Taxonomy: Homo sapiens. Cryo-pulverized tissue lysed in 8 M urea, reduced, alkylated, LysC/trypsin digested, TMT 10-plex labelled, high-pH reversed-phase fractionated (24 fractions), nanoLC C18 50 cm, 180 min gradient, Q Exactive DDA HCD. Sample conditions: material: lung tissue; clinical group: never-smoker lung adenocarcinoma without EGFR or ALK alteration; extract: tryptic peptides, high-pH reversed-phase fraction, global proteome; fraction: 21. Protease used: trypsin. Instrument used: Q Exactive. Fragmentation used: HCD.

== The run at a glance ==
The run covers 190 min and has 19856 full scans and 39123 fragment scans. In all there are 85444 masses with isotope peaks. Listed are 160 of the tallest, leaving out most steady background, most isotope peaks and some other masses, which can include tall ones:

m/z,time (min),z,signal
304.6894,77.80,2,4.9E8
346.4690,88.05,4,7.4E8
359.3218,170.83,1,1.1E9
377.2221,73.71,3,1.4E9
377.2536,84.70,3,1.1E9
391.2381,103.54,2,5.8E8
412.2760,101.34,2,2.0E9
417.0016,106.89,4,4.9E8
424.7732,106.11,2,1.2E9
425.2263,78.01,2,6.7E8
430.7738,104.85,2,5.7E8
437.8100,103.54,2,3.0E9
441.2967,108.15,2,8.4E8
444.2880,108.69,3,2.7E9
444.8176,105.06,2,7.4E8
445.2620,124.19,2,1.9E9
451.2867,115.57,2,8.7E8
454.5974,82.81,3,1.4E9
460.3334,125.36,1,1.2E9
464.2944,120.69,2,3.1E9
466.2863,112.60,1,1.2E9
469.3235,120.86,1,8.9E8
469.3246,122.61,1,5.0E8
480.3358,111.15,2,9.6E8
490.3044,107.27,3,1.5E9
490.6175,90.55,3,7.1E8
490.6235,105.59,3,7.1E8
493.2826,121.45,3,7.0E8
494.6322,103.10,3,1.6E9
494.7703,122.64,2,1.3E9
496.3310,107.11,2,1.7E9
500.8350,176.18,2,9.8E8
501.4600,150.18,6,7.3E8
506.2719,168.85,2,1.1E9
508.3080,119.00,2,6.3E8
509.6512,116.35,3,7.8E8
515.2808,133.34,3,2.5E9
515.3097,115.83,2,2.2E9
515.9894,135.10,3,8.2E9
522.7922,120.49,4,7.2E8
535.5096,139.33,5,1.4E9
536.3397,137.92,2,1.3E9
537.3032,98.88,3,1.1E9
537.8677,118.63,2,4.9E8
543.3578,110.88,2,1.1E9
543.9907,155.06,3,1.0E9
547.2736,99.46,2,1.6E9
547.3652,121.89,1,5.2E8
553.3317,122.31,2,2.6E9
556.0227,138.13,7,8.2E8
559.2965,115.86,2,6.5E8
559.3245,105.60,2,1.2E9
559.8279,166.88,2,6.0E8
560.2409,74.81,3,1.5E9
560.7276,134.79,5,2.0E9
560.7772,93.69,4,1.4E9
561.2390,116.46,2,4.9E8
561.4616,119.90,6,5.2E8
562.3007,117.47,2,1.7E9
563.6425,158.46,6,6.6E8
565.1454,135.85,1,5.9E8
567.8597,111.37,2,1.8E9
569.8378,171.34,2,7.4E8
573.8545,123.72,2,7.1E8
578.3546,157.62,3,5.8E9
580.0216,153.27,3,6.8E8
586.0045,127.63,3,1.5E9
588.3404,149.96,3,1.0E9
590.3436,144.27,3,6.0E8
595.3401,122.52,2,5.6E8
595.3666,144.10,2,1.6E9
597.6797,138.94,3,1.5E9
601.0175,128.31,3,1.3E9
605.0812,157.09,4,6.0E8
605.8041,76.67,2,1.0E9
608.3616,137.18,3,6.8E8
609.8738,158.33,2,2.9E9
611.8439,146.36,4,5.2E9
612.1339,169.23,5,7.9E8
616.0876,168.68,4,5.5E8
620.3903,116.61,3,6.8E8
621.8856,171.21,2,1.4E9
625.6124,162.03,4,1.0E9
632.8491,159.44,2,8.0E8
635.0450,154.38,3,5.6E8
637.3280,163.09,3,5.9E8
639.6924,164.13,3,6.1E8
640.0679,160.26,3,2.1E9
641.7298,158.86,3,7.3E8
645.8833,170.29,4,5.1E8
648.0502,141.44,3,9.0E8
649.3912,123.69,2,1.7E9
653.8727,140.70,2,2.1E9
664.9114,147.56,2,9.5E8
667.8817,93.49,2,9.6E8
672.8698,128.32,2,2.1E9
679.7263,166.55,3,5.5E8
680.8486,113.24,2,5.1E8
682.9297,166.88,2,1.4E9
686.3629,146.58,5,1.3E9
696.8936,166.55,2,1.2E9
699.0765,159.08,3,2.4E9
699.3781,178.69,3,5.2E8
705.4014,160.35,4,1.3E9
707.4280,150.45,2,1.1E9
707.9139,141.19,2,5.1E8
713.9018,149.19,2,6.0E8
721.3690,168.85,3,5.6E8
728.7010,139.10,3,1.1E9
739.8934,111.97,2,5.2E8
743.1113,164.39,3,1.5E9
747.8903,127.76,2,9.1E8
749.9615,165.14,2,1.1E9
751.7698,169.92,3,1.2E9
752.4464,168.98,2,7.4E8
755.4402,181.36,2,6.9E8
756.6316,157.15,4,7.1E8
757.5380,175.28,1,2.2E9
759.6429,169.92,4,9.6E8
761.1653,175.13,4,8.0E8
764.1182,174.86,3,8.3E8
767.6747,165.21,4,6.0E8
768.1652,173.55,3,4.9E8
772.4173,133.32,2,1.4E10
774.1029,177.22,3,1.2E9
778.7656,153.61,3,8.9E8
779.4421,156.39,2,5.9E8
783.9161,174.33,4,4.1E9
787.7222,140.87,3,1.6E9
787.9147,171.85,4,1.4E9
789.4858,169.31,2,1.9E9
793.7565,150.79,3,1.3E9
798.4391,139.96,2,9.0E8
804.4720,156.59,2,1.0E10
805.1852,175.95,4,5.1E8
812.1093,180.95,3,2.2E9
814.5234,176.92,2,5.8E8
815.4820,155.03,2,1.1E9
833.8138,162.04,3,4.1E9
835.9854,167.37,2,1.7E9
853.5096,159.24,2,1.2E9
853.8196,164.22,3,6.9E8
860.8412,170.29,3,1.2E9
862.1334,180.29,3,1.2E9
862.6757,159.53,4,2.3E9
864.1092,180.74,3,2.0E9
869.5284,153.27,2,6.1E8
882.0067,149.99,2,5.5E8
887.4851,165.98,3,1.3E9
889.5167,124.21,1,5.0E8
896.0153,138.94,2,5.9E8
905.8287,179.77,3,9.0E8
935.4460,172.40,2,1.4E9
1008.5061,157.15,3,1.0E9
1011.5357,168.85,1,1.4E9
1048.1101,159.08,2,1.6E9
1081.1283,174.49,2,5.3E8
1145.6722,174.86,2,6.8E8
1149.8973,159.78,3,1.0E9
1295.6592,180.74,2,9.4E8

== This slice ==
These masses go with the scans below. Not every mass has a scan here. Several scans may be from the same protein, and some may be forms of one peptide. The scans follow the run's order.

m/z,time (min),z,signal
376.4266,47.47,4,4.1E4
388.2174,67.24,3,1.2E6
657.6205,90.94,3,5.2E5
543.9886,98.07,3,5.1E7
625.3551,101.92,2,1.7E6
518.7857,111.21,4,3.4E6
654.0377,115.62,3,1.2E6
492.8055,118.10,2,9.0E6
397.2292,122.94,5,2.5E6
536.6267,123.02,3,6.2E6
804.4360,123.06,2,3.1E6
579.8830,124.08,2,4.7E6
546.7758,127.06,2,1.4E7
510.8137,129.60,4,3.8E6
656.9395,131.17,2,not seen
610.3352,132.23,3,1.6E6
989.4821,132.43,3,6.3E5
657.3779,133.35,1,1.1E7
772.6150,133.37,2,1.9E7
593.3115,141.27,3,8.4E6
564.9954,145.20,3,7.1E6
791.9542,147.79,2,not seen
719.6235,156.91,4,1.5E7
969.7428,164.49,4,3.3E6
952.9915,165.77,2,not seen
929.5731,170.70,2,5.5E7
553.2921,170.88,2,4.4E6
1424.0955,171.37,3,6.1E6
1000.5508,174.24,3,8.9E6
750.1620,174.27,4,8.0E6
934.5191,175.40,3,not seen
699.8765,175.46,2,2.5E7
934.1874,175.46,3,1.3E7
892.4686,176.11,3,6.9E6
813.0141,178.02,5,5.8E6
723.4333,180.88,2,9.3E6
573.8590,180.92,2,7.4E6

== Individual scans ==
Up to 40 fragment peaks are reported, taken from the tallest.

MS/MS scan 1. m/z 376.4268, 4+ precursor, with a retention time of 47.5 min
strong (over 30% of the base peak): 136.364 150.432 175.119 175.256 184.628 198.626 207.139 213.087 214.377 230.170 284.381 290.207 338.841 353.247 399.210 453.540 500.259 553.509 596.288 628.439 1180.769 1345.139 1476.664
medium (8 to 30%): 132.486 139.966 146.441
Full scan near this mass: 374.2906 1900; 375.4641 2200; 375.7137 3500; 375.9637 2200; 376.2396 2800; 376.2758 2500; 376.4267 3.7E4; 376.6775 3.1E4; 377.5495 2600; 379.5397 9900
Call: unassigned

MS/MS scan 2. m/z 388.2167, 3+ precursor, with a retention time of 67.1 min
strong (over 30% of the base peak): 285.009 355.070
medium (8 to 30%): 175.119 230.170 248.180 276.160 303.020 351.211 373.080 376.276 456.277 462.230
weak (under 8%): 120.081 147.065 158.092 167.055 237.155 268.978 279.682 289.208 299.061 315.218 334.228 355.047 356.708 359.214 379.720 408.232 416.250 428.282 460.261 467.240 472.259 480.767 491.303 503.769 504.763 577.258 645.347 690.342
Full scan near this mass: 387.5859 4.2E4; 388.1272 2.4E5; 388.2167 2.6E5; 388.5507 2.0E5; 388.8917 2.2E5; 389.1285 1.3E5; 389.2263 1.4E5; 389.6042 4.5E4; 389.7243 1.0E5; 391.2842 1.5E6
Call: [+229.1629]-SRLDGTER
How sure: 99%
From: Prolow-density lipoprotein receptor-related protein 1 (LRP1, Q07954)
Fragment annotation: 175.119 (y1); 462.230 (y4); 577.258 (y5); 690.342 (y6); 237.155 (b2^2); 351.211 (b4^2); 379.720 (b5^2); 158.092 (y1-NH3); 456.277 (b2-NH3); 289.208 (a1); 230.170 (whole tag)

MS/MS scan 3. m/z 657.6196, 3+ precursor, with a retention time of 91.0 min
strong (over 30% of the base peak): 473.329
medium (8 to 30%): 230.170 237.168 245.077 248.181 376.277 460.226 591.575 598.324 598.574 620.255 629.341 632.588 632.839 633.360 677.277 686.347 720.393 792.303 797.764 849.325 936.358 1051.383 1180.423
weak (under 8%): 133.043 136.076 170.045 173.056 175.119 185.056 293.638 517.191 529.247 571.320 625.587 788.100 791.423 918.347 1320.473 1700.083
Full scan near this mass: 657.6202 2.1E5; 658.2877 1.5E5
Call: [+229.1629]-DDC[+57.0215]GDGSDEASC[+57.0215]PK[+229.1629]
How sure: 99%
From: Suppressor of tumorigenicity 14 protein (ST14, Q9Y5Y6)
Fragment annotation: 376.277 (y1); 473.329 (y2); 237.168 (y2^2); 633.360 (y3); 720.393 (y4); 791.423 (y5); 460.226 (b2); 620.255 (b3); 677.277 (b4); 792.303 (b5); 849.325 (b6); 936.358 (b7); 1051.383 (b8); 1180.423 (b9); 918.347 (b7-H2O); 173.056 (int(GD)); 245.077 (int(DE)); 133.043 (immonium C(cam)); 230.170 (whole tag)

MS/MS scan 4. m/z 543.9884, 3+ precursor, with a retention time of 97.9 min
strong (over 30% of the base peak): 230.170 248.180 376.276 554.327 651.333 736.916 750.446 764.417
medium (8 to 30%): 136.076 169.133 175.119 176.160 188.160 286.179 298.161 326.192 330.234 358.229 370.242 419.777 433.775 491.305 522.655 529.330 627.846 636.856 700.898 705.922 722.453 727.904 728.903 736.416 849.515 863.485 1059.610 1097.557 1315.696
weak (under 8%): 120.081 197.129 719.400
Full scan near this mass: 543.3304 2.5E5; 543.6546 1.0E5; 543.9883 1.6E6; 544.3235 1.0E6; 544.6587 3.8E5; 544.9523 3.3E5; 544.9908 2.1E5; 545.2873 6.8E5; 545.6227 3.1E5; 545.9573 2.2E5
Call: [+229.1629]-QGRPVVIC[+57.0215]DK[+229.1629]
How sure: 99%
From: Glutamine--fructose-6-phosphate aminotransferase [isomerizing] 1 (GFPT1, Q06210)
Fragment annotation: 376.276 (y1); 491.305 (y2); 651.333 (y3); 764.417 (y4); 863.485 (y5); 1059.610 (y7); 358.229 (b1); 286.179 (b3^2); 433.775 (b6^2); 627.846 (b9^2); 554.327 (b3-NH3); 326.192 (b4-NH3^2); 750.446 (b5-NH3); 849.515 (b6-NH3); 330.234 (a1); 169.133 (int(PV-CO)); 197.129 (int(PV)); 230.170 (whole tag)

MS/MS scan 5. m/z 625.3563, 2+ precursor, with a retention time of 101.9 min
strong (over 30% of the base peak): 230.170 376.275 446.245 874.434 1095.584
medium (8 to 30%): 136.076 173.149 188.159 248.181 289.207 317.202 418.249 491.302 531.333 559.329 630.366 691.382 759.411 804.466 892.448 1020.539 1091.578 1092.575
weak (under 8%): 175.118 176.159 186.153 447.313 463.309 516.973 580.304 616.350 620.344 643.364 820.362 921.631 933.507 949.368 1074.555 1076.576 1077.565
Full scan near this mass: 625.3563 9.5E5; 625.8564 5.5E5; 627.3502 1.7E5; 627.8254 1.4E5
Call: [+229.1629]-SLEAEDK[+229.1629]
How sure: 50%
Runners-up: [+229.1629]-SELAEDK[+229.1629] (prob. 30%); none of these (prob. 20%)
The order of two neighbouring residues is in doubt.
From: G patch domain and ankyrin repeat-containing protein 1 (GPANK1, O95872), if the peptide is right
Fragment annotation (top candidate): 376.275 (y1); 491.302 (y2); 620.344 (y3); 691.382 (y4); 933.507 (y6); 317.202 (b1); 559.329 (b3); 630.366 (b4); 759.411 (b5); 874.434 (b6); 289.207 (a1); 531.333 (a3); 616.350 (prec-H2O^2); 230.170 (whole tag)

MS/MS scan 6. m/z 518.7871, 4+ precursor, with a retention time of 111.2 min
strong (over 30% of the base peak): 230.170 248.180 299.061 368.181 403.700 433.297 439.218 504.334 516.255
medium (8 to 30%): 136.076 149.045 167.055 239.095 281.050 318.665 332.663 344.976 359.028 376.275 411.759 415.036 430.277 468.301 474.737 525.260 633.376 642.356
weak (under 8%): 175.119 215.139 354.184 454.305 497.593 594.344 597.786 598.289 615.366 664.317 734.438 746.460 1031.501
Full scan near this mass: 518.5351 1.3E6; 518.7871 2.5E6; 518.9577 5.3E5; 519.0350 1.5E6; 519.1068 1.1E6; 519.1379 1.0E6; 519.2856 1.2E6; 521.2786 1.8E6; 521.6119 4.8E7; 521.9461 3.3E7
Call: [+229.1629]-HC[+57.0215]HAAAATYILEAGK[+229.1629] at M+1
How sure: 99%
From: COMM domain-containing protein 3 (COMMD3, Q9UBI1)
Fragment annotation: 376.275 (y1); 433.297 (y2); 504.334 (y3); 633.376 (y4); 746.460 (y5); 430.277 (y6^2); 664.317 (b3); 332.663 (b3^2); 368.181 (b4^2); 403.700 (b5^2); 439.218 (b6^2); 474.737 (b7^2); 525.260 (b8^2); 615.366 (y4-H2O); 1031.501 (b8-H2O); 516.255 (b8-H2O^2); 597.786 (b9-H2O^2); 136.076 (immonium Y); 230.170 (whole tag); 598.289 (b9-H2O^2 iso1)

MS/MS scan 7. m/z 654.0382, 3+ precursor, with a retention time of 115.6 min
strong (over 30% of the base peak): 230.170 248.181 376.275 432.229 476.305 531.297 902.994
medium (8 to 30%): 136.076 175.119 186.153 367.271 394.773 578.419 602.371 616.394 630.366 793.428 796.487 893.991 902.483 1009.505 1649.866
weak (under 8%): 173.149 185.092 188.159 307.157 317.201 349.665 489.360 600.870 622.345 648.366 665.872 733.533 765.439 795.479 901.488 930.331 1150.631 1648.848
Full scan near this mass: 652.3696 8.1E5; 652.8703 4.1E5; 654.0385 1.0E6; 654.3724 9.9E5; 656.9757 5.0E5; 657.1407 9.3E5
Call: [+229.1629]-SDVVYTDW[+31.9898]K[+229.1629]K[+229.1629]
How sure: 90%
From: Alpha-1-acid glycoprotein 1 (ORM1, P02763)
Fragment annotation: 376.275 (y1); 733.533 (y2); 367.271 (y2^2); 476.305 (y3^2); 665.872 (y6^2); 317.201 (b1); 432.229 (b2); 531.297 (b3); 630.366 (b4); 793.428 (b5); 1009.505 (b7); 602.371 (a4); 765.439 (a5); 648.366 (prec-NH3^3); 136.076 (immonium Y); 230.170 (whole tag)

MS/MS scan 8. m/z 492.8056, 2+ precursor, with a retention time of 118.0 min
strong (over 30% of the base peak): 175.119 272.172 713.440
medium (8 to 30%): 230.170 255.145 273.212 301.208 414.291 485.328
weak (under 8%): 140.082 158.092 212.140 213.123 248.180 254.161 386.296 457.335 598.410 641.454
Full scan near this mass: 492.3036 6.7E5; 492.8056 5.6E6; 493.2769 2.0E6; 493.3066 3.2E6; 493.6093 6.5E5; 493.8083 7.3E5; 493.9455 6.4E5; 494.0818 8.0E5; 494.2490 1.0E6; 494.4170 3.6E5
Call: [+229.1629]-AIALDPR
How sure: 99%
From: Prolow-density lipoprotein receptor-related protein 1 (LRP1, Q07954) (or a close relative)
Fragment annotation: 175.119 (y1); 272.172 (y2); 301.208 (b1); 414.291 (b2); 485.328 (b3); 598.410 (b4); 713.440 (b5); 158.092 (y1-NH3); 254.161 (y2-H2O); 255.145 (y2-NH3); 273.212 (a1); 386.296 (a2); 457.335 (a3); 230.170 (whole tag)

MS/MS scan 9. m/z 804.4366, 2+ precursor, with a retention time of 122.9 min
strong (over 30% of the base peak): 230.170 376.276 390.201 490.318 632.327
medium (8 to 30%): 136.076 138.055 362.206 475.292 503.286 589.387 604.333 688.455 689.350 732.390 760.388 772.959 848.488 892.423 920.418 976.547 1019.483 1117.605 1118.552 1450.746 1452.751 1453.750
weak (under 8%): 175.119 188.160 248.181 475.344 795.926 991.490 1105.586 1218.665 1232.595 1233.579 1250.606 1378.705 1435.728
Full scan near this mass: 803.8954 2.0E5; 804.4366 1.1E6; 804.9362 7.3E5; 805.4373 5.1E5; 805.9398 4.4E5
Call: [+229.1629]-C[+57.0215]LEGAC[+57.0215]VVNK[+229.1629]
How sure: 99%
From: Prolow-density lipoprotein receptor-related protein 1 (LRP1, Q07954)
Fragment annotation: 376.276 (y1); 490.318 (y2); 589.387 (y3); 688.455 (y4); 848.488 (y5); 976.547 (y7); 1105.586 (y8); 1218.665 (y9); 390.201 (b1); 503.286 (b2); 632.327 (b3); 689.350 (b4); 760.388 (b5); 920.418 (b6); 1019.483 (b7); 1118.552 (b8); 1232.595 (b9); 362.206 (a1); 475.292 (a2); 604.333 (a3); 732.390 (a5); 892.423 (a6); 991.490 (a7); 795.926 (prec-NH3^2); 230.170 (whole tag)

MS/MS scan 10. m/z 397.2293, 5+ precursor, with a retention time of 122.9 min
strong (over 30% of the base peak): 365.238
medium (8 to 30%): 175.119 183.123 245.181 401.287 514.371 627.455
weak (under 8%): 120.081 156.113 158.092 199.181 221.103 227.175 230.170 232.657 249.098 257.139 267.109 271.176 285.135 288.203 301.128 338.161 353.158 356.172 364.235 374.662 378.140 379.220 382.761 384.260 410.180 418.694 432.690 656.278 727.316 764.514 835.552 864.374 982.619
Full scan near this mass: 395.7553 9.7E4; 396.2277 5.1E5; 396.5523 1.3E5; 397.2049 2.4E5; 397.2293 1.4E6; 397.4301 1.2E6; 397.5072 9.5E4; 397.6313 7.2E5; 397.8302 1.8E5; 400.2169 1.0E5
Call: [+229.1629]-YVGGQEHFAHLLILR
How sure: 99%
From: Alpha-1-acid glycoprotein 1 (ORM1, P02763)
Fragment annotation: 175.119 (y1); 288.203 (y2); 401.287 (y3); 514.371 (y4); 627.455 (y5); 764.514 (y6); 382.761 (y6^2); 835.552 (y7); 982.619 (y8); 158.092 (y1-NH3); 271.176 (y2-NH3); 384.260 (y3-NH3); 365.238 (a1); 199.181 (int(LL-CO)); 227.175 (int(LL)); 249.098 (int(EH-H2O)); 257.139 (int(HF-CO)); 267.109 (int(EH)); 285.135 (int(HF)); 356.172 (int(HFA)); 364.235 (int(HLL)); 120.081 (immonium F); 230.170 (whole tag)

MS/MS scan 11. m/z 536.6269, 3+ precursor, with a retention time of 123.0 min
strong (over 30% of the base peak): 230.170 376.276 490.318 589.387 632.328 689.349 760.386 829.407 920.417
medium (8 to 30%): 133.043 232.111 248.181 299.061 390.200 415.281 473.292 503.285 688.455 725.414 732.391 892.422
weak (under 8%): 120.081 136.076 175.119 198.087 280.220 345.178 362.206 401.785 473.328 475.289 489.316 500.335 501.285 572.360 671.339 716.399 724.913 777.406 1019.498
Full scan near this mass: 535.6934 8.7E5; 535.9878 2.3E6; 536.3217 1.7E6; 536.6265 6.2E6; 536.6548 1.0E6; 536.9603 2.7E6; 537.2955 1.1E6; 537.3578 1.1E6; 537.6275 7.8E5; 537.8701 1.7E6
Same neutral mass as scan 9, in a different charge state and at about the same time. The peaks in common include that scan's b3, b4, b5, b6, y1, y2, y3 and y4.
Call: [+229.1629]-C[+57.0215]LEGAC[+57.0215]VVNK[+229.1629]
How sure: 99%
From: Prolow-density lipoprotein receptor-related protein 1 (LRP1, Q07954)
Fragment annotation: 376.276 (y1); 490.318 (y2); 589.387 (y3); 688.455 (y4); 390.200 (b1); 503.285 (b2); 632.328 (b3); 689.349 (b4); 760.386 (b5); 920.417 (b6); 473.292 (y2-NH3); 572.360 (y3-NH3); 671.339 (b4-H2O); 362.206 (a1); 475.289 (a2); 732.391 (a5); 892.422 (a6); 133.043 (immonium C(cam)); 230.170 (whole tag)

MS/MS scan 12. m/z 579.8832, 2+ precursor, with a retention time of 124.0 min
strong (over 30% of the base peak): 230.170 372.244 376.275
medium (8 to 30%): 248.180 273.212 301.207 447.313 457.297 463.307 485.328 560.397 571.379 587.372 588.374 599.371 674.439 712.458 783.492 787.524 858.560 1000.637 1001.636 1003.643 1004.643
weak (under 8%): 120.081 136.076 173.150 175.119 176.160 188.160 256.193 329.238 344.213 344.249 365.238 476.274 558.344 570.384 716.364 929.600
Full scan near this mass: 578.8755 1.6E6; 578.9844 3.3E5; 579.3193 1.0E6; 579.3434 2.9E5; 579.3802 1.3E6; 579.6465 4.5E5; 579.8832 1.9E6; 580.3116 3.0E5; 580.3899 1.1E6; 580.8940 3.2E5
Call: [+229.1629]-AAINLAK[+229.1629]
How sure: 99%
From: Protein GPR107 (GPR107, Q5VW38)
Fragment annotation: 376.275 (y1); 447.313 (y2); 560.397 (y3); 674.439 (y4); 787.524 (y5); 858.560 (y6); 301.207 (b1); 372.244 (b2); 485.328 (b3); 599.371 (b4); 712.458 (b5); 783.492 (b6); 273.212 (a1); 344.249 (a2); 571.379 (a4); 230.170 (whole tag)

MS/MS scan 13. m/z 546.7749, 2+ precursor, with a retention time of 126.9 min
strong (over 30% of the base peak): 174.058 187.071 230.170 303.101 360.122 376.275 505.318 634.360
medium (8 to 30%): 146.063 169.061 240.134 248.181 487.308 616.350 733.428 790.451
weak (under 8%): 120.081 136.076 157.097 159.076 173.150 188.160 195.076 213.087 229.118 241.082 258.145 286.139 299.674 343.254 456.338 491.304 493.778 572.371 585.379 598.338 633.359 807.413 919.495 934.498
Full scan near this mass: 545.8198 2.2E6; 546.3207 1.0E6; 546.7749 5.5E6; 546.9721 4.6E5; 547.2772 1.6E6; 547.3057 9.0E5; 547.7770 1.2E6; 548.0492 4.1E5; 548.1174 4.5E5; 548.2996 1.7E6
Call: [+42.0106]-MEGVEEK[+229.1629]
How sure: 99%
From: Large ribosomal subunit protein uL30 (RPL7, P18124)
Fragment annotation: 376.275 (y1); 505.318 (y2); 634.360 (y3); 733.428 (y4); 790.451 (y5); 919.495 (y6); 174.058 (b1); 303.101 (b2); 360.122 (b3); 487.308 (y2-H2O); 616.350 (y3-H2O); 146.063 (a1); 157.097 (int(GV)); 159.076 (int(EG-CO)); 169.061 (int(EG-H2O)); 187.071 (int(EG)); 229.118 (int(VE)); 286.139 (int(EGV)); 230.170 (whole tag)

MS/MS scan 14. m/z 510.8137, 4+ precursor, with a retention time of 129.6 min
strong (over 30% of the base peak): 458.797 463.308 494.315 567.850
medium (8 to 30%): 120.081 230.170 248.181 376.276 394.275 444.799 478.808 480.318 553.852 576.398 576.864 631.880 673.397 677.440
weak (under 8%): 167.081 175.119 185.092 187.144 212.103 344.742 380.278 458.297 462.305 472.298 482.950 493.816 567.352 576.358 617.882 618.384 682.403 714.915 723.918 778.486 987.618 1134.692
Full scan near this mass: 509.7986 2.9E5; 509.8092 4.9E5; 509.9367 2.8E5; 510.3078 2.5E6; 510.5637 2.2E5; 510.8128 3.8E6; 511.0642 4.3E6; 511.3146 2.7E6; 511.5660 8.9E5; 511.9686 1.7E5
Call: [+229.1629]-TK[+229.1629]VEAFQTTISK[+229.1629]
How sure: 99%
From: Proteasome activator complex subunit 2 (PSME2, Q9UL46)
Fragment annotation: 376.276 (y1); 463.308 (y2); 677.440 (y4); 778.486 (y5); 344.742 (b2^2); 394.275 (b3^2); 458.797 (b4^2); 987.618 (b5); 494.315 (b5^2); 1134.692 (b6); 567.850 (b6^2); 631.880 (b7^2); 682.403 (b8^2); 673.397 (b8-H2O^2); 723.918 (b9-H2O^2); 120.081 (immonium F); 230.170 (whole tag)

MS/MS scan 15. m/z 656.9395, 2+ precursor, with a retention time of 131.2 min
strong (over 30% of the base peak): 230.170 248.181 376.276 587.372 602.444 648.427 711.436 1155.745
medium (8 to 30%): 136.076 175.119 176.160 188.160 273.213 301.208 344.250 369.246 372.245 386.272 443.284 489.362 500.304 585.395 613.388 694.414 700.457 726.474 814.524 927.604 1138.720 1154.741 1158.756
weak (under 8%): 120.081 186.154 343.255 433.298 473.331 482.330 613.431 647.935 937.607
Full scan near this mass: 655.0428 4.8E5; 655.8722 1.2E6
Call: [+229.1629]-RLPDLIK[+229.1629]
How sure: 95%
From: Glutamine--fructose-6-phosphate aminotransferase [isomerizing] 1 (GFPT1, Q06210)
Fragment annotation: 376.276 (y1); 489.362 (y2); 602.444 (y3); 814.524 (y5); 927.604 (y6); 386.272 (b1); 711.436 (b4); 937.607 (b6); 482.330 (b2-NH3); 694.414 (b4-NH3); 647.935 (prec-H2O^2); 648.427 (prec-NH3^2); 230.170 (whole tag)

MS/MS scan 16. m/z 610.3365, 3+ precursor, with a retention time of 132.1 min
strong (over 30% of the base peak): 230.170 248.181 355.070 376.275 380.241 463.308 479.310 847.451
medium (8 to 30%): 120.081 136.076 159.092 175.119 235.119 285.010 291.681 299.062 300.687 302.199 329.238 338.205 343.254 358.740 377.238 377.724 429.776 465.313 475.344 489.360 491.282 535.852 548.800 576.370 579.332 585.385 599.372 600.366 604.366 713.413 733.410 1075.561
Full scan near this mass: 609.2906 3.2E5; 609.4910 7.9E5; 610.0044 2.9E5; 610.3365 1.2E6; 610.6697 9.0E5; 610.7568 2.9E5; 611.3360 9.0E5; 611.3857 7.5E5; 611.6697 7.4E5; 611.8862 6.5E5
Call: [+229.1629]-FNIENIDGPHSK[+229.1629]
How sure: 99%
From: NOP protein chaperone 1 (NOPCHAP1, Q8N5I9)
Fragment annotation: 376.275 (y1); 463.308 (y2); 600.366 (y3); 300.687 (y3^2); 377.724 (y5^2); 548.800 (y8^2); 377.238 (b1); 491.282 (b2); 604.366 (b3); 733.410 (b4); 847.451 (b5); 1075.561 (b7); 291.681 (y3-H2O^2); 576.370 (a3); 235.119 (int(PH)); 120.081 (immonium F); 230.170 (whole tag)

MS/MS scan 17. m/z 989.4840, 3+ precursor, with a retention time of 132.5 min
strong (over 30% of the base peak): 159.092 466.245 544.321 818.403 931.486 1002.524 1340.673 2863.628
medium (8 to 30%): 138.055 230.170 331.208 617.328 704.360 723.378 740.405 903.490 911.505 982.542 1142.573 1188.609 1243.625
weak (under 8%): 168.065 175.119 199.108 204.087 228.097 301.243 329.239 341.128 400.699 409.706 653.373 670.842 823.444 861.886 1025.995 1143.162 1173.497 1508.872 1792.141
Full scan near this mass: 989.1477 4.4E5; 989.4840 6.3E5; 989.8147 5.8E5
Call: [+229.1629]-VC[+57.0215]QSNLAWSGTEPTC[+57.0215]AAM[+15.9949]NVNVGVR
How sure: 90%
From: Sushi repeat-containing protein SRPX (SRPX, P78539)
Fragment annotation: 175.119 (y1); 331.208 (y3); 544.321 (y5); 329.239 (b1); 617.328 (b3); 704.360 (b4); 818.403 (b5); 931.486 (b6); 1002.524 (b7); 1188.609 (b8); 740.405 (y7-NH3); 911.505 (y9-CH4SO); 982.542 (y10-CH4SO); 1142.573 (y11-CH4SO); 1243.625 (y12-CH4SO); 1340.673 (y13-CH4SO); 301.243 (a1); 903.490 (a6); 199.108 (int(PT)); 159.092 (immonium W); 230.170 (whole tag)

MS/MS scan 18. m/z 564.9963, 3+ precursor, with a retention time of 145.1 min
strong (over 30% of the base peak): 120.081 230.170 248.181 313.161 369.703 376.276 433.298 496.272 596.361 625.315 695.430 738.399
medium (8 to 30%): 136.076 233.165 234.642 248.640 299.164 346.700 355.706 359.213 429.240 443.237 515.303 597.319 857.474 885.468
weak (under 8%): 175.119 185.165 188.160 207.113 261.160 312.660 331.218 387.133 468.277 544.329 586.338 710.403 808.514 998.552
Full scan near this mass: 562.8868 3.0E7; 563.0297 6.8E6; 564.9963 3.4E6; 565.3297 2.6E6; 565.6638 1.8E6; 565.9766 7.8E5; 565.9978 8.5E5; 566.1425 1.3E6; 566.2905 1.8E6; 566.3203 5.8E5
Call: [+229.1629]-EHELFLVYGK[+229.1629]
How sure: 99%
From: Prolow-density lipoprotein receptor-related protein 1 (LRP1, Q07954)
Fragment annotation: 376.276 (y1); 433.298 (y2); 596.361 (y3); 695.430 (y4); 808.514 (y5); 359.213 (b1); 496.272 (b2); 248.640 (b2^2); 625.315 (b3); 313.161 (b3^2); 738.399 (b4); 369.703 (b4^2); 885.468 (b5); 443.237 (b5^2); 998.552 (b6); 331.218 (a1); 468.277 (a2); 597.319 (a3); 710.403 (a4); 857.474 (a5); 233.165 (int(LF-CO)); 261.160 (int(LF)); 120.081 (immonium F); 136.076 (immonium Y); 230.170 (whole tag)

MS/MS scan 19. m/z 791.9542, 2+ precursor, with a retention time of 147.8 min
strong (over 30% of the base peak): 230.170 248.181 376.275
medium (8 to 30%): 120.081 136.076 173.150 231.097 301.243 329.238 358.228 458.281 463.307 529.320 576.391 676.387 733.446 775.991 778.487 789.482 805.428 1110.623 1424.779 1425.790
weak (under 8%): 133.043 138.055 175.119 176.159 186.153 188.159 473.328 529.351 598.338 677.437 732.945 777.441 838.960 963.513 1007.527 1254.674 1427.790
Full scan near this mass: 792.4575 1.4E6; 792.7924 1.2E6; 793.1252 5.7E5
Relative to scan 14, the neutral mass is about 457.33 Da lighter. Recurring here: scan 14's y1, y2, y4 and y5.
Call: [+229.1629]-VEAFQ[+0.9840]TTISK[+229.1629]
How sure: 99%
From: Proteasome activator complex subunit 2 (PSME2, Q9UL46)
Fragment annotation: 376.275 (y1); 463.307 (y2); 576.391 (y3); 677.437 (y4); 778.487 (y5); 1254.674 (y9); 329.238 (b1); 458.281 (b2); 529.320 (b3); 676.387 (b4); 805.428 (b5); 1007.527 (b7); 301.243 (a1); 120.081 (immonium F); 230.170 (whole tag)

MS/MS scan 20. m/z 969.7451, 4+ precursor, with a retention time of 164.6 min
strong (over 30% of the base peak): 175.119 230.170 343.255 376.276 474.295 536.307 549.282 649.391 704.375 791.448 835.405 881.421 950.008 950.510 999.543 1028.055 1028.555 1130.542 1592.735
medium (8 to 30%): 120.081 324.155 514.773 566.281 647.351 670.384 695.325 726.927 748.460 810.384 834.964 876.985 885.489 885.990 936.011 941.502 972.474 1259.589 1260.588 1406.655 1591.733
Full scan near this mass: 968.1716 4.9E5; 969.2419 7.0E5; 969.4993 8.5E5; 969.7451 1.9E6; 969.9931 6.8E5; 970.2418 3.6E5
Call: [+229.1629]-LMPLLRQEELESTEVGVQGGAFEGTHMGPFVER at M+3
How sure: 98%
From: EH domain-containing protein 2 (EHD2, Q9NZN4)
Fragment annotation: 175.119 (y1); 647.351 (y5); 704.375 (y6); 972.474 (y8); 1130.542 (y10); 1259.589 (y11); 1406.655 (y12); 1591.733 (y15); 343.255 (b1); 474.295 (b2); 670.384 (b9^2); 726.927 (b10^2); 791.448 (b11^2); 834.964 (b12^2); 885.489 (b13^2); 950.008 (b14^2); 999.543 (b15^2); 1028.055 (b16^2); 941.502 (b14-NH3^2); 120.081 (immonium F); 230.170 (whole tag); 885.990 (b13^2 iso1); 950.510 (b14^2 iso1); 1028.555 (b16^2 iso1); 1260.588 (y11 iso1); 1592.735 (y15 iso1)

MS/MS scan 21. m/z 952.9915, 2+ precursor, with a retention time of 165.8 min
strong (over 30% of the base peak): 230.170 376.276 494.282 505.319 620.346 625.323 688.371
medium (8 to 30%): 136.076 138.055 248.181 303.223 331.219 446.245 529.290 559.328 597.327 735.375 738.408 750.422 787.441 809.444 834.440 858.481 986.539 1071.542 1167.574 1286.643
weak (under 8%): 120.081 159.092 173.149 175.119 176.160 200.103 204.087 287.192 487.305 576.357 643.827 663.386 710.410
Call: [+229.1629]-TYMLAFDVN[+0.9840]DEK[+229.1629]
How sure: 99%
From: Alpha-1-acid glycoprotein 1 (ORM1, P02763)
Fragment annotation: 376.276 (y1); 505.319 (y2); 620.346 (y3); 735.375 (y4); 834.440 (y5); 1167.574 (y8); 331.219 (b1); 494.282 (b2); 625.323 (b3); 738.408 (b4); 809.444 (b5); 1071.542 (b7); 487.305 (y2-H2O); 303.223 (a1); 597.327 (a3); 710.410 (a4); 120.081 (immonium F); 136.076 (immonium Y); 230.170 (whole tag)

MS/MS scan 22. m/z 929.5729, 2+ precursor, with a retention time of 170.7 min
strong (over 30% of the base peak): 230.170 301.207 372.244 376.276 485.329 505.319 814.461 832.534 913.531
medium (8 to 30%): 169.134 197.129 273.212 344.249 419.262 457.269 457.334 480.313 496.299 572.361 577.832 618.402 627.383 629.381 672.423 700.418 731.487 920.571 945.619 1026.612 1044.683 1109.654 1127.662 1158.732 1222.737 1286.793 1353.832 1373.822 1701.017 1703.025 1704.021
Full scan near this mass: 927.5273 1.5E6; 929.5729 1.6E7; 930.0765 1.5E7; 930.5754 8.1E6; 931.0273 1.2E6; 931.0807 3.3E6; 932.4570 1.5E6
Call: [+229.1629]-AALSGANVLTLIEK[+229.1629]
How sure: 99%
From: Prolow-density lipoprotein receptor-related protein 1 (LRP1, Q07954)
Fragment annotation: 376.276 (y1); 505.319 (y2); 618.402 (y3); 731.487 (y4); 832.534 (y5); 945.619 (y6); 1044.683 (y7); 1158.732 (y8); 1286.793 (y10); 1373.822 (y11); 301.207 (b1); 372.244 (b2); 485.329 (b3); 572.361 (b4); 629.381 (b5); 700.418 (b6); 814.461 (b7); 913.531 (b8); 1026.612 (b9); 1127.662 (b10); 1353.832 (b12); 1109.654 (b10-H2O); 1222.737 (b11-H2O); 273.212 (a1); 344.249 (a2); 457.334 (a3); 672.423 (a6); 920.571 (prec-H2O^2); 457.269 (int(TLIE)); 230.170 (whole tag)

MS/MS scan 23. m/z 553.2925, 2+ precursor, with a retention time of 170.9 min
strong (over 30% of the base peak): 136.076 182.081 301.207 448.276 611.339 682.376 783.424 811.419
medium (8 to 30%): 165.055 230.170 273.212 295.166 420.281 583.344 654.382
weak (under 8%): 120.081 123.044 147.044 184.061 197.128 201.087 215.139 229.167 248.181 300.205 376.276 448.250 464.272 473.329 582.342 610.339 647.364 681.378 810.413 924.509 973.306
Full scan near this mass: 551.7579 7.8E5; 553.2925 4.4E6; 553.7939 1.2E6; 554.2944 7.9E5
Call: [+229.1629]-AFYAELY
How sure: 99%
From: Proteasome activator complex subunit 2 (PSME2, Q9UL46)
Fragment annotation: 182.081 (y1); 295.166 (y2); 301.207 (b1); 448.276 (b2); 611.339 (b3); 682.376 (b4); 811.419 (b5); 924.509 (b6); 273.212 (a1); 420.281 (a2); 583.344 (a3); 654.382 (a4); 783.424 (a5); 201.087 (int(AE)); 120.081 (immonium F); 136.076 (immonium Y); 230.170 (whole tag)

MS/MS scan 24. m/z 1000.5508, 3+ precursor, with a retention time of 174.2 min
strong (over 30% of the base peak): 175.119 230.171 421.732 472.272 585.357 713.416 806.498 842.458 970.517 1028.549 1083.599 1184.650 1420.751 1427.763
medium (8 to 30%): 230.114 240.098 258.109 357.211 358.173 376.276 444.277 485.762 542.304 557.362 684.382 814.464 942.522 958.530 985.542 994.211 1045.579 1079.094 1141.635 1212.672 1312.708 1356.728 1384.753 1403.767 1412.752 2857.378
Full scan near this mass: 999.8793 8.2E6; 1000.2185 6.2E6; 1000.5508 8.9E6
Call: [+229.1629]-GGQLQEQLTQQLSQALSSAVAGRLER at M+2
How sure: 85%
Runners-up: none of these (prob. 15%)
From: Enhancer of mRNA-decapping protein 4 (EDC4, Q6P2E9)
Fragment annotation: 175.119 (y1); 1045.579 (y10); 472.272 (b3); 585.357 (b4); 713.416 (b5); 842.458 (b6); 970.517 (b7); 1083.599 (b8); 1184.650 (b9); 1312.708 (b10); 684.382 (y6-NH3); 1028.549 (y10-NH3); 1141.635 (y11-NH3); 1212.672 (y12-NH3); 1427.763 (y14-NH3); 444.277 (a3); 557.362 (a4); 814.464 (a6); 942.522 (a7); 994.211 (prec-NH3^3); 230.114 (int(TQ)); 240.098 (int(QE-H2O)); 258.109 (int(QE)); 358.173 (int(TQQ)); 230.171 (whole tag)

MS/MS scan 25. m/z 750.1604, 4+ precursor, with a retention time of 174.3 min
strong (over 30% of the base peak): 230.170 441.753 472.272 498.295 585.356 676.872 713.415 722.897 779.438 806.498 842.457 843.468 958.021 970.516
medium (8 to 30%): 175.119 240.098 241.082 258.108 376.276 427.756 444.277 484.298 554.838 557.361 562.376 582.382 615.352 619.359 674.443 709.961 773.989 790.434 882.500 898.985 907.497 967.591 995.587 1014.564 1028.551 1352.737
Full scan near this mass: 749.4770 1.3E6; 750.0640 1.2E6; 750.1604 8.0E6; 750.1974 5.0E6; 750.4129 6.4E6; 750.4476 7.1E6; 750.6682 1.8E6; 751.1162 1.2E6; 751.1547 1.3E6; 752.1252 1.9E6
Call: [+229.1629]-GGQLQEQLTQQLSQALSSAVAGRLER
How sure: 90%
From: Enhancer of mRNA-decapping protein 4 (EDC4, Q6P2E9)
Fragment annotation: 175.119 (y1); 615.352 (y12^2); 722.897 (y14^2); 779.438 (y15^2); 843.468 (y16^2); 907.497 (y17^2); 958.021 (y18^2); 1014.564 (y19^2); 472.272 (b3); 585.356 (b4); 713.415 (b5); 842.457 (b6); 970.516 (b7); 1028.551 (y10-NH3); 898.985 (y17-NH3^2); 444.277 (a3); 557.361 (a4); 240.098 (int(QE-H2O)); 258.108 (int(QE)); 230.170 (whole tag)

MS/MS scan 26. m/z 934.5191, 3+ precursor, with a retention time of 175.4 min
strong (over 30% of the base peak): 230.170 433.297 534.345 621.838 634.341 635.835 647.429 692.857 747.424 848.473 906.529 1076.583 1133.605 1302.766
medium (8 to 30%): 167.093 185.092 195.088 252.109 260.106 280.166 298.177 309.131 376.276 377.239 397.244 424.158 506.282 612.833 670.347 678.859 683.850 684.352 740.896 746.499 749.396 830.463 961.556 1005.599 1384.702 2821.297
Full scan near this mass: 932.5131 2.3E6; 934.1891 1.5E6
Call: [+229.1629]-FEQLTLDGHNLPSLVC[+57.0215]VITGK[+229.1629] at M+2
How sure: 99%
From: Chitobiosyldiphosphodolichol beta-mannosyltransferase (ALG1, Q9BT22)
Fragment annotation: 376.276 (y1); 433.297 (y2); 534.345 (y3); 647.429 (y4); 746.499 (y5); 906.529 (y6); 1005.599 (y7); 1302.766 (y10); 377.239 (b1); 506.282 (b2); 634.341 (b3); 747.424 (b4); 848.473 (b5); 961.556 (b6); 1076.583 (b7); 1133.605 (b8); 635.835 (b9^2); 1384.702 (b10); 692.857 (b10^2); 749.396 (b11^2); 830.463 (b5-H2O); 683.850 (b10-H2O^2); 167.093 (int(GH-CO)); 185.092 (int(PS)); 195.088 (int(GH)); 252.109 (int(HN)); 260.106 (int(VC[+57.0215])); 280.166 (int(LPS-H2O)); 298.177 (int(LPS)); 309.131 (int(GHN)); 397.244 (int(PSLV)); 424.158 (int(DGHN)); 230.170 (whole tag); 684.352 (b10-H2O^2 iso1)

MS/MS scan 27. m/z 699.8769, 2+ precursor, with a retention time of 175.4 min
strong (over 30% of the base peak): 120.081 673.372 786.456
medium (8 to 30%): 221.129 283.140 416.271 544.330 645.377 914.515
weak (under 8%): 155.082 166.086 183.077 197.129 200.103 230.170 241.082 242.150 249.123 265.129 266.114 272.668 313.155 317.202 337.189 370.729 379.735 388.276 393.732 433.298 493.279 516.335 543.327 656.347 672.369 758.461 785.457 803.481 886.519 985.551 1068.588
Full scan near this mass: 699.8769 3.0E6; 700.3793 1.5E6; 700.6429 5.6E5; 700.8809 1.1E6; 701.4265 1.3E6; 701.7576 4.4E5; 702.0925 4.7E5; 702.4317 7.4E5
Call: [+229.1629]-SVQEIQATFF
How sure: 99%
From: Alpha-1-acid glycoprotein 1 (ORM1, P02763) (or a close relative)
Fragment annotation: 166.086 (y1); 313.155 (y2); 317.202 (b1); 416.271 (b2); 544.330 (b3); 673.372 (b4); 786.456 (b5); 914.515 (b6); 985.551 (b7); 656.347 (b4-NH3); 1068.588 (b8-H2O); 388.276 (a2); 516.335 (a3); 645.377 (a4); 758.461 (a5); 886.519 (a6); 200.103 (int(QA)); 221.129 (int(TF-CO)); 242.150 (int(IQ)); 249.123 (int(TF)); 120.081 (immonium F); 230.170 (whole tag)

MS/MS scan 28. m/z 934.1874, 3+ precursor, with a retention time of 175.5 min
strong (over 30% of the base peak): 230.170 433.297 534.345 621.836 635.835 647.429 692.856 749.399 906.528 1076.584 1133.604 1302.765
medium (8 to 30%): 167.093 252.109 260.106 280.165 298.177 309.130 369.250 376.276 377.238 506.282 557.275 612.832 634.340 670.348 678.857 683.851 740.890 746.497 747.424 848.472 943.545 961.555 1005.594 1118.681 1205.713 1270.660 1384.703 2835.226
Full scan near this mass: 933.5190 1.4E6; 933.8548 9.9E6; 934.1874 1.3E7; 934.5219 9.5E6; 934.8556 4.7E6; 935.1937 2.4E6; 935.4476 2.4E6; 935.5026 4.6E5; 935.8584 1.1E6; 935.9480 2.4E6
Call: [+229.1629]-FEQLTLDGHNLPSLVC[+57.0215]VITGK[+229.1629] at M+1
How sure: 99%
From: Chitobiosyldiphosphodolichol beta-mannosyltransferase (ALG1, Q9BT22)
Fragment annotation: 376.276 (y1); 433.297 (y2); 534.345 (y3); 647.429 (y4); 746.497 (y5); 906.528 (y6); 1005.594 (y7); 1118.681 (y8); 1205.713 (y9); 1302.765 (y10); 377.238 (b1); 506.282 (b2); 634.340 (b3); 747.424 (b4); 848.472 (b5); 961.555 (b6); 1076.584 (b7); 1133.604 (b8); 1270.660 (b9); 635.835 (b9^2); 1384.703 (b10); 692.856 (b10^2); 749.399 (b11^2); 943.545 (b6-H2O); 683.851 (b10-H2O^2); 740.890 (b11-NH3^2); 252.109 (int(HN)); 260.106 (int(VC[+57.0215])); 280.165 (int(LPS-H2O)); 298.177 (int(LPS)); 309.130 (int(GHN)); 557.275 (int(PSLVC[+57.0215])); 230.170 (whole tag)

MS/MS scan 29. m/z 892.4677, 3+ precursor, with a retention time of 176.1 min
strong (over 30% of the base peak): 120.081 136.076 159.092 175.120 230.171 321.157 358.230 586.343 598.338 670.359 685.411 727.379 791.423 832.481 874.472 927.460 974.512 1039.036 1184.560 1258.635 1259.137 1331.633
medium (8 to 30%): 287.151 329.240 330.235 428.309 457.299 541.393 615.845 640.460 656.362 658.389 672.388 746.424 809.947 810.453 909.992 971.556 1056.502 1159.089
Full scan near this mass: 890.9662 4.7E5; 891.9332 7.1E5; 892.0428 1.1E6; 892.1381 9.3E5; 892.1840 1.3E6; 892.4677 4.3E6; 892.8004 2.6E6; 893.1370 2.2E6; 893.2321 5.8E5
Call: [+229.1629]-QVEVFRQNLFQEAEEFLYR at M+1
How sure: 99%
From: Proteasome activator complex subunit 2 (PSME2, Q9UL46)
Fragment annotation: 175.120 (y1); 598.338 (y4); 727.379 (y5); 927.460 (y7); 1056.502 (y8); 1184.560 (y9); 1331.633 (y10); 1159.089 (y18^2); 358.230 (b1); 457.299 (b2); 586.343 (b3); 685.411 (b4); 832.481 (b5); 615.845 (b8^2); 672.388 (b9^2); 809.947 (b11^2); 874.472 (b12^2); 909.992 (b13^2); 974.512 (b14^2); 1039.036 (b15^2); 321.157 (y2-NH3); 971.556 (b6-NH3); 330.235 (a1); 120.081 (immonium F); 136.076 (immonium Y); 230.171 (whole tag); 810.453 (b11^2 iso1)

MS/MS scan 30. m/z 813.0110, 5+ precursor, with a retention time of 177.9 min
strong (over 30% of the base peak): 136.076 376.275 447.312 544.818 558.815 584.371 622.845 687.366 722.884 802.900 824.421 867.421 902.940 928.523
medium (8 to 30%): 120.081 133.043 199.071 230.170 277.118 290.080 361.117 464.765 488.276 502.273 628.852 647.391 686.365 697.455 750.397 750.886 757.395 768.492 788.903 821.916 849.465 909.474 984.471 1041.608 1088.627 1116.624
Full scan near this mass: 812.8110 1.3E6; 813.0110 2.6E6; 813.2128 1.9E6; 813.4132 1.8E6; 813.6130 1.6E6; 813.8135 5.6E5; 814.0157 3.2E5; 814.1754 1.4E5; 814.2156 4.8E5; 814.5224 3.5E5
Call: [+229.1629]-FQSSAVM[+15.9949]ALQEAC[+57.0215]EAYLVGLFEDTNLC[+57.0215]AIHAK[+229.1629]
How sure: 90%
From: Histone H3.1 (H3C1, P68431)
Fragment annotation: 376.275 (y1); 447.312 (y2); 584.371 (y3); 697.455 (y4); 768.492 (y5); 928.523 (y6); 464.765 (y6^2); 1041.608 (y7); 628.852 (y9^2); 686.365 (y10^2); 750.886 (y11^2); 824.421 (y12^2); 909.474 (y14^2); 750.397 (b5); 849.465 (b6); 1116.624 (b9-CH4SO); 277.118 (int(FE)); 290.080 (int(C[+57.0215]E)); 361.117 (int(EAC[+57.0215])); 120.081 (immonium F); 133.043 (immonium C(cam)); 136.076 (immonium Y); 230.170 (whole tag)

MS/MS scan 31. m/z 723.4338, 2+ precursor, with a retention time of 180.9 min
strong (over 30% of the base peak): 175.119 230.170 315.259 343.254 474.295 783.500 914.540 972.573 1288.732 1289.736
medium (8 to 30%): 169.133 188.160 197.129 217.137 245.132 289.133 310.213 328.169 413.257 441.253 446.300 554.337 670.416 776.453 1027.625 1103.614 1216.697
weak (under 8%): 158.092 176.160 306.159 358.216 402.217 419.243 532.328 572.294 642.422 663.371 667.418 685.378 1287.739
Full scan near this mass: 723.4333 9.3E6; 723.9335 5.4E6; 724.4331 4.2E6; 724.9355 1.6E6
Call: [+229.1629]-LMPVIMIIMR
How sure: 99%
From: Glutamine--fructose-6-phosphate aminotransferase [isomerizing] 1 (GFPT1, Q06210)
Fragment annotation: 175.119 (y1); 306.159 (y2); 419.243 (y3); 532.328 (y4); 663.371 (y5); 776.453 (y6); 972.573 (y8); 1103.614 (y9); 343.254 (b1); 474.295 (b2); 670.416 (b4); 783.500 (b5); 914.540 (b6); 1027.625 (b7); 158.092 (y1-NH3); 289.133 (y2-NH3); 402.217 (y3-NH3); 315.259 (a1); 446.300 (a2); 642.422 (a4); 169.133 (int(PV-CO)); 197.129 (int(PV)); 217.137 (int(IM-CO)); 245.132 (int(IM)); 310.213 (int(PVI)); 328.169 (int(MPV)); 358.216 (int(IMI)); 441.253 (int(MPVI)); 554.337 (int(PVIMI)); 667.418 (int(PVIMII)); 230.170 (whole tag)

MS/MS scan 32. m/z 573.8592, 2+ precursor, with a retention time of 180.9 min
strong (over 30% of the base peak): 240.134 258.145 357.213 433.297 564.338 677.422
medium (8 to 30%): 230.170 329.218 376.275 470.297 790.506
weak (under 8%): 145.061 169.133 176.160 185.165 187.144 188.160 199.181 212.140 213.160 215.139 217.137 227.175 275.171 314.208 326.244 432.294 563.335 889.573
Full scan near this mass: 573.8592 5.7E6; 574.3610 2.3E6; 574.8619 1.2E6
Call: no confident match

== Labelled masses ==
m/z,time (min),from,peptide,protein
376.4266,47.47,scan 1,not assigned,-
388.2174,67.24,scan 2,[+229.1629]-SRLDGTER,LRP1
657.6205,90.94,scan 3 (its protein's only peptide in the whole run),[+229.1629]-DDC[+57.0215]GDGSDEASC[+57.0215]PK[+229.1629],ST14 (rests on one peptide)
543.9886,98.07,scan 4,[+229.1629]-QGRPVVIC[+57.0215]DK[+229.1629],GFPT1
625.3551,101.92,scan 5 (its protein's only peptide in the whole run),[+229.1629]-SLEAEDK[+229.1629] (only a guess),"GPANK1, if the peptide is right (rests on one peptide)"
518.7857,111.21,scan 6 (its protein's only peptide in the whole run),[+229.1629]-HC[+57.0215]HAAAATYILEAGK[+229.1629] at M+1,COMMD3 (rests on one peptide)
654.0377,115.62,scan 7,[+229.1629]-SDVVYTDW[+31.9898]K[+229.1629]K[+229.1629],ORM1
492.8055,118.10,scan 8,[+229.1629]-AIALDPR,LRP1 (or a close relative)
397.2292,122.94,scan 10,[+229.1629]-YVGGQEHFAHLLILR,ORM1
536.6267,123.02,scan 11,[+229.1629]-C[+57.0215]LEGAC[+57.0215]VVNK[+229.1629],LRP1
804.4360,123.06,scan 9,[+229.1629]-C[+57.0215]LEGAC[+57.0215]VVNK[+229.1629],LRP1
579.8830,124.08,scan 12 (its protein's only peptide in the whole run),[+229.1629]-AAINLAK[+229.1629],GPR107 (rests on one peptide)
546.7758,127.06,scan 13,[+42.0106]-MEGVEEK[+229.1629],RPL7
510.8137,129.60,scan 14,[+229.1629]-TK[+229.1629]VEAFQTTISK[+229.1629],PSME2
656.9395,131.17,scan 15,[+229.1629]-RLPDLIK[+229.1629],GFPT1
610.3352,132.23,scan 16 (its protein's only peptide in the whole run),[+229.1629]-FNIENIDGPHSK[+229.1629],NOPCHAP1 (rests on one peptide)
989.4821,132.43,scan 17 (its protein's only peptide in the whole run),[+229.1629]-VC[+57.0215]QSNLAWSGTEPTC[+57.0215]AAM[+15.9949]NVNVGVR,SRPX (rests on one peptide)
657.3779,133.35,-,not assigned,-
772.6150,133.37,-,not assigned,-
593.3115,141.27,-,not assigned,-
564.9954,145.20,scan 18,[+229.1629]-EHELFLVYGK[+229.1629],LRP1
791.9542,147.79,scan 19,[+229.1629]-VEAFQ[+0.9840]TTISK[+229.1629],PSME2
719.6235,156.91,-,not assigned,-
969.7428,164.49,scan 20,[+229.1629]-LMPLLRQEELESTEVGVQGGAFEGTHMGPFVER at M+3,EHD2
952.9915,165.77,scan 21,[+229.1629]-TYMLAFDVN[+0.9840]DEK[+229.1629],ORM1
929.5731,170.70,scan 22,[+229.1629]-AALSGANVLTLIEK[+229.1629],LRP1
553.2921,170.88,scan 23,[+229.1629]-AFYAELY,PSME2
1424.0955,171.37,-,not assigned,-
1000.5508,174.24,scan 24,[+229.1629]-GGQLQEQLTQQLSQALSSAVAGRLER at M+2,EDC4
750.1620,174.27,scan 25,[+229.1629]-GGQLQEQLTQQLSQALSSAVAGRLER,EDC4
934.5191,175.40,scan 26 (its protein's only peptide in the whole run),[+229.1629]-FEQLTLDGHNLPSLVC[+57.0215]VITGK[+229.1629] at M+2,ALG1 (rests on one peptide)
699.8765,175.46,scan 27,[+229.1629]-SVQEIQATFF,ORM1 (or a close relative)
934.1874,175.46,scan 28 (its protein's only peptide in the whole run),[+229.1629]-FEQLTLDGHNLPSLVC[+57.0215]VITGK[+229.1629] at M+1,ALG1 (rests on one peptide)
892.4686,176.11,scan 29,[+229.1629]-QVEVFRQNLFQEAEEFLYR at M+1,PSME2
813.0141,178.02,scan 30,[+229.1629]-FQSSAVM[+15.9949]ALQEAC[+57.0215]EAYLVGLFEDTNLC[+57.0215]AIHAK[+229.1629],H3C1
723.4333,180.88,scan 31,[+229.1629]-LMPVIMIIMR,GFPT1
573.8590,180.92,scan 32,not assigned,-

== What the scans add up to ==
- Scans 2, 8, 9, 11, 18 and 22: 5 peptides of Prolow-density lipoprotein receptor-related protein 1 (LRP1, Q07954). These scans cover residues 523-532, 1391-1397, 2036-2043, 2361-2374 and 4347-4356 of its 4544 residues. 1 of the peptides could also come from a close relative.
- Scans 4, 15 and 31: 3 peptides of Glutamine--fructose-6-phosphate aminotransferase [isomerizing] 1 (GFPT1, Q06210). These scans cover residues 530-536, 604-613 and 631-640 of its 699 residues.
- Scans 7, 10, 21 and 27: 4 peptides of Alpha-1-acid glycoprotein 1 (ORM1, P02763). These scans cover residues 58-67, 109-123, 127-138 and 171-180 of its 201 residues. 1 of the peptides could also come from a close relative.
- Scans 14, 19, 23 and 29: 4 peptides of Proteasome activator complex subunit 2 (PSME2, Q9UL46). These scans cover residues 16-34, 155-166 and 211-217 of its 239 residues.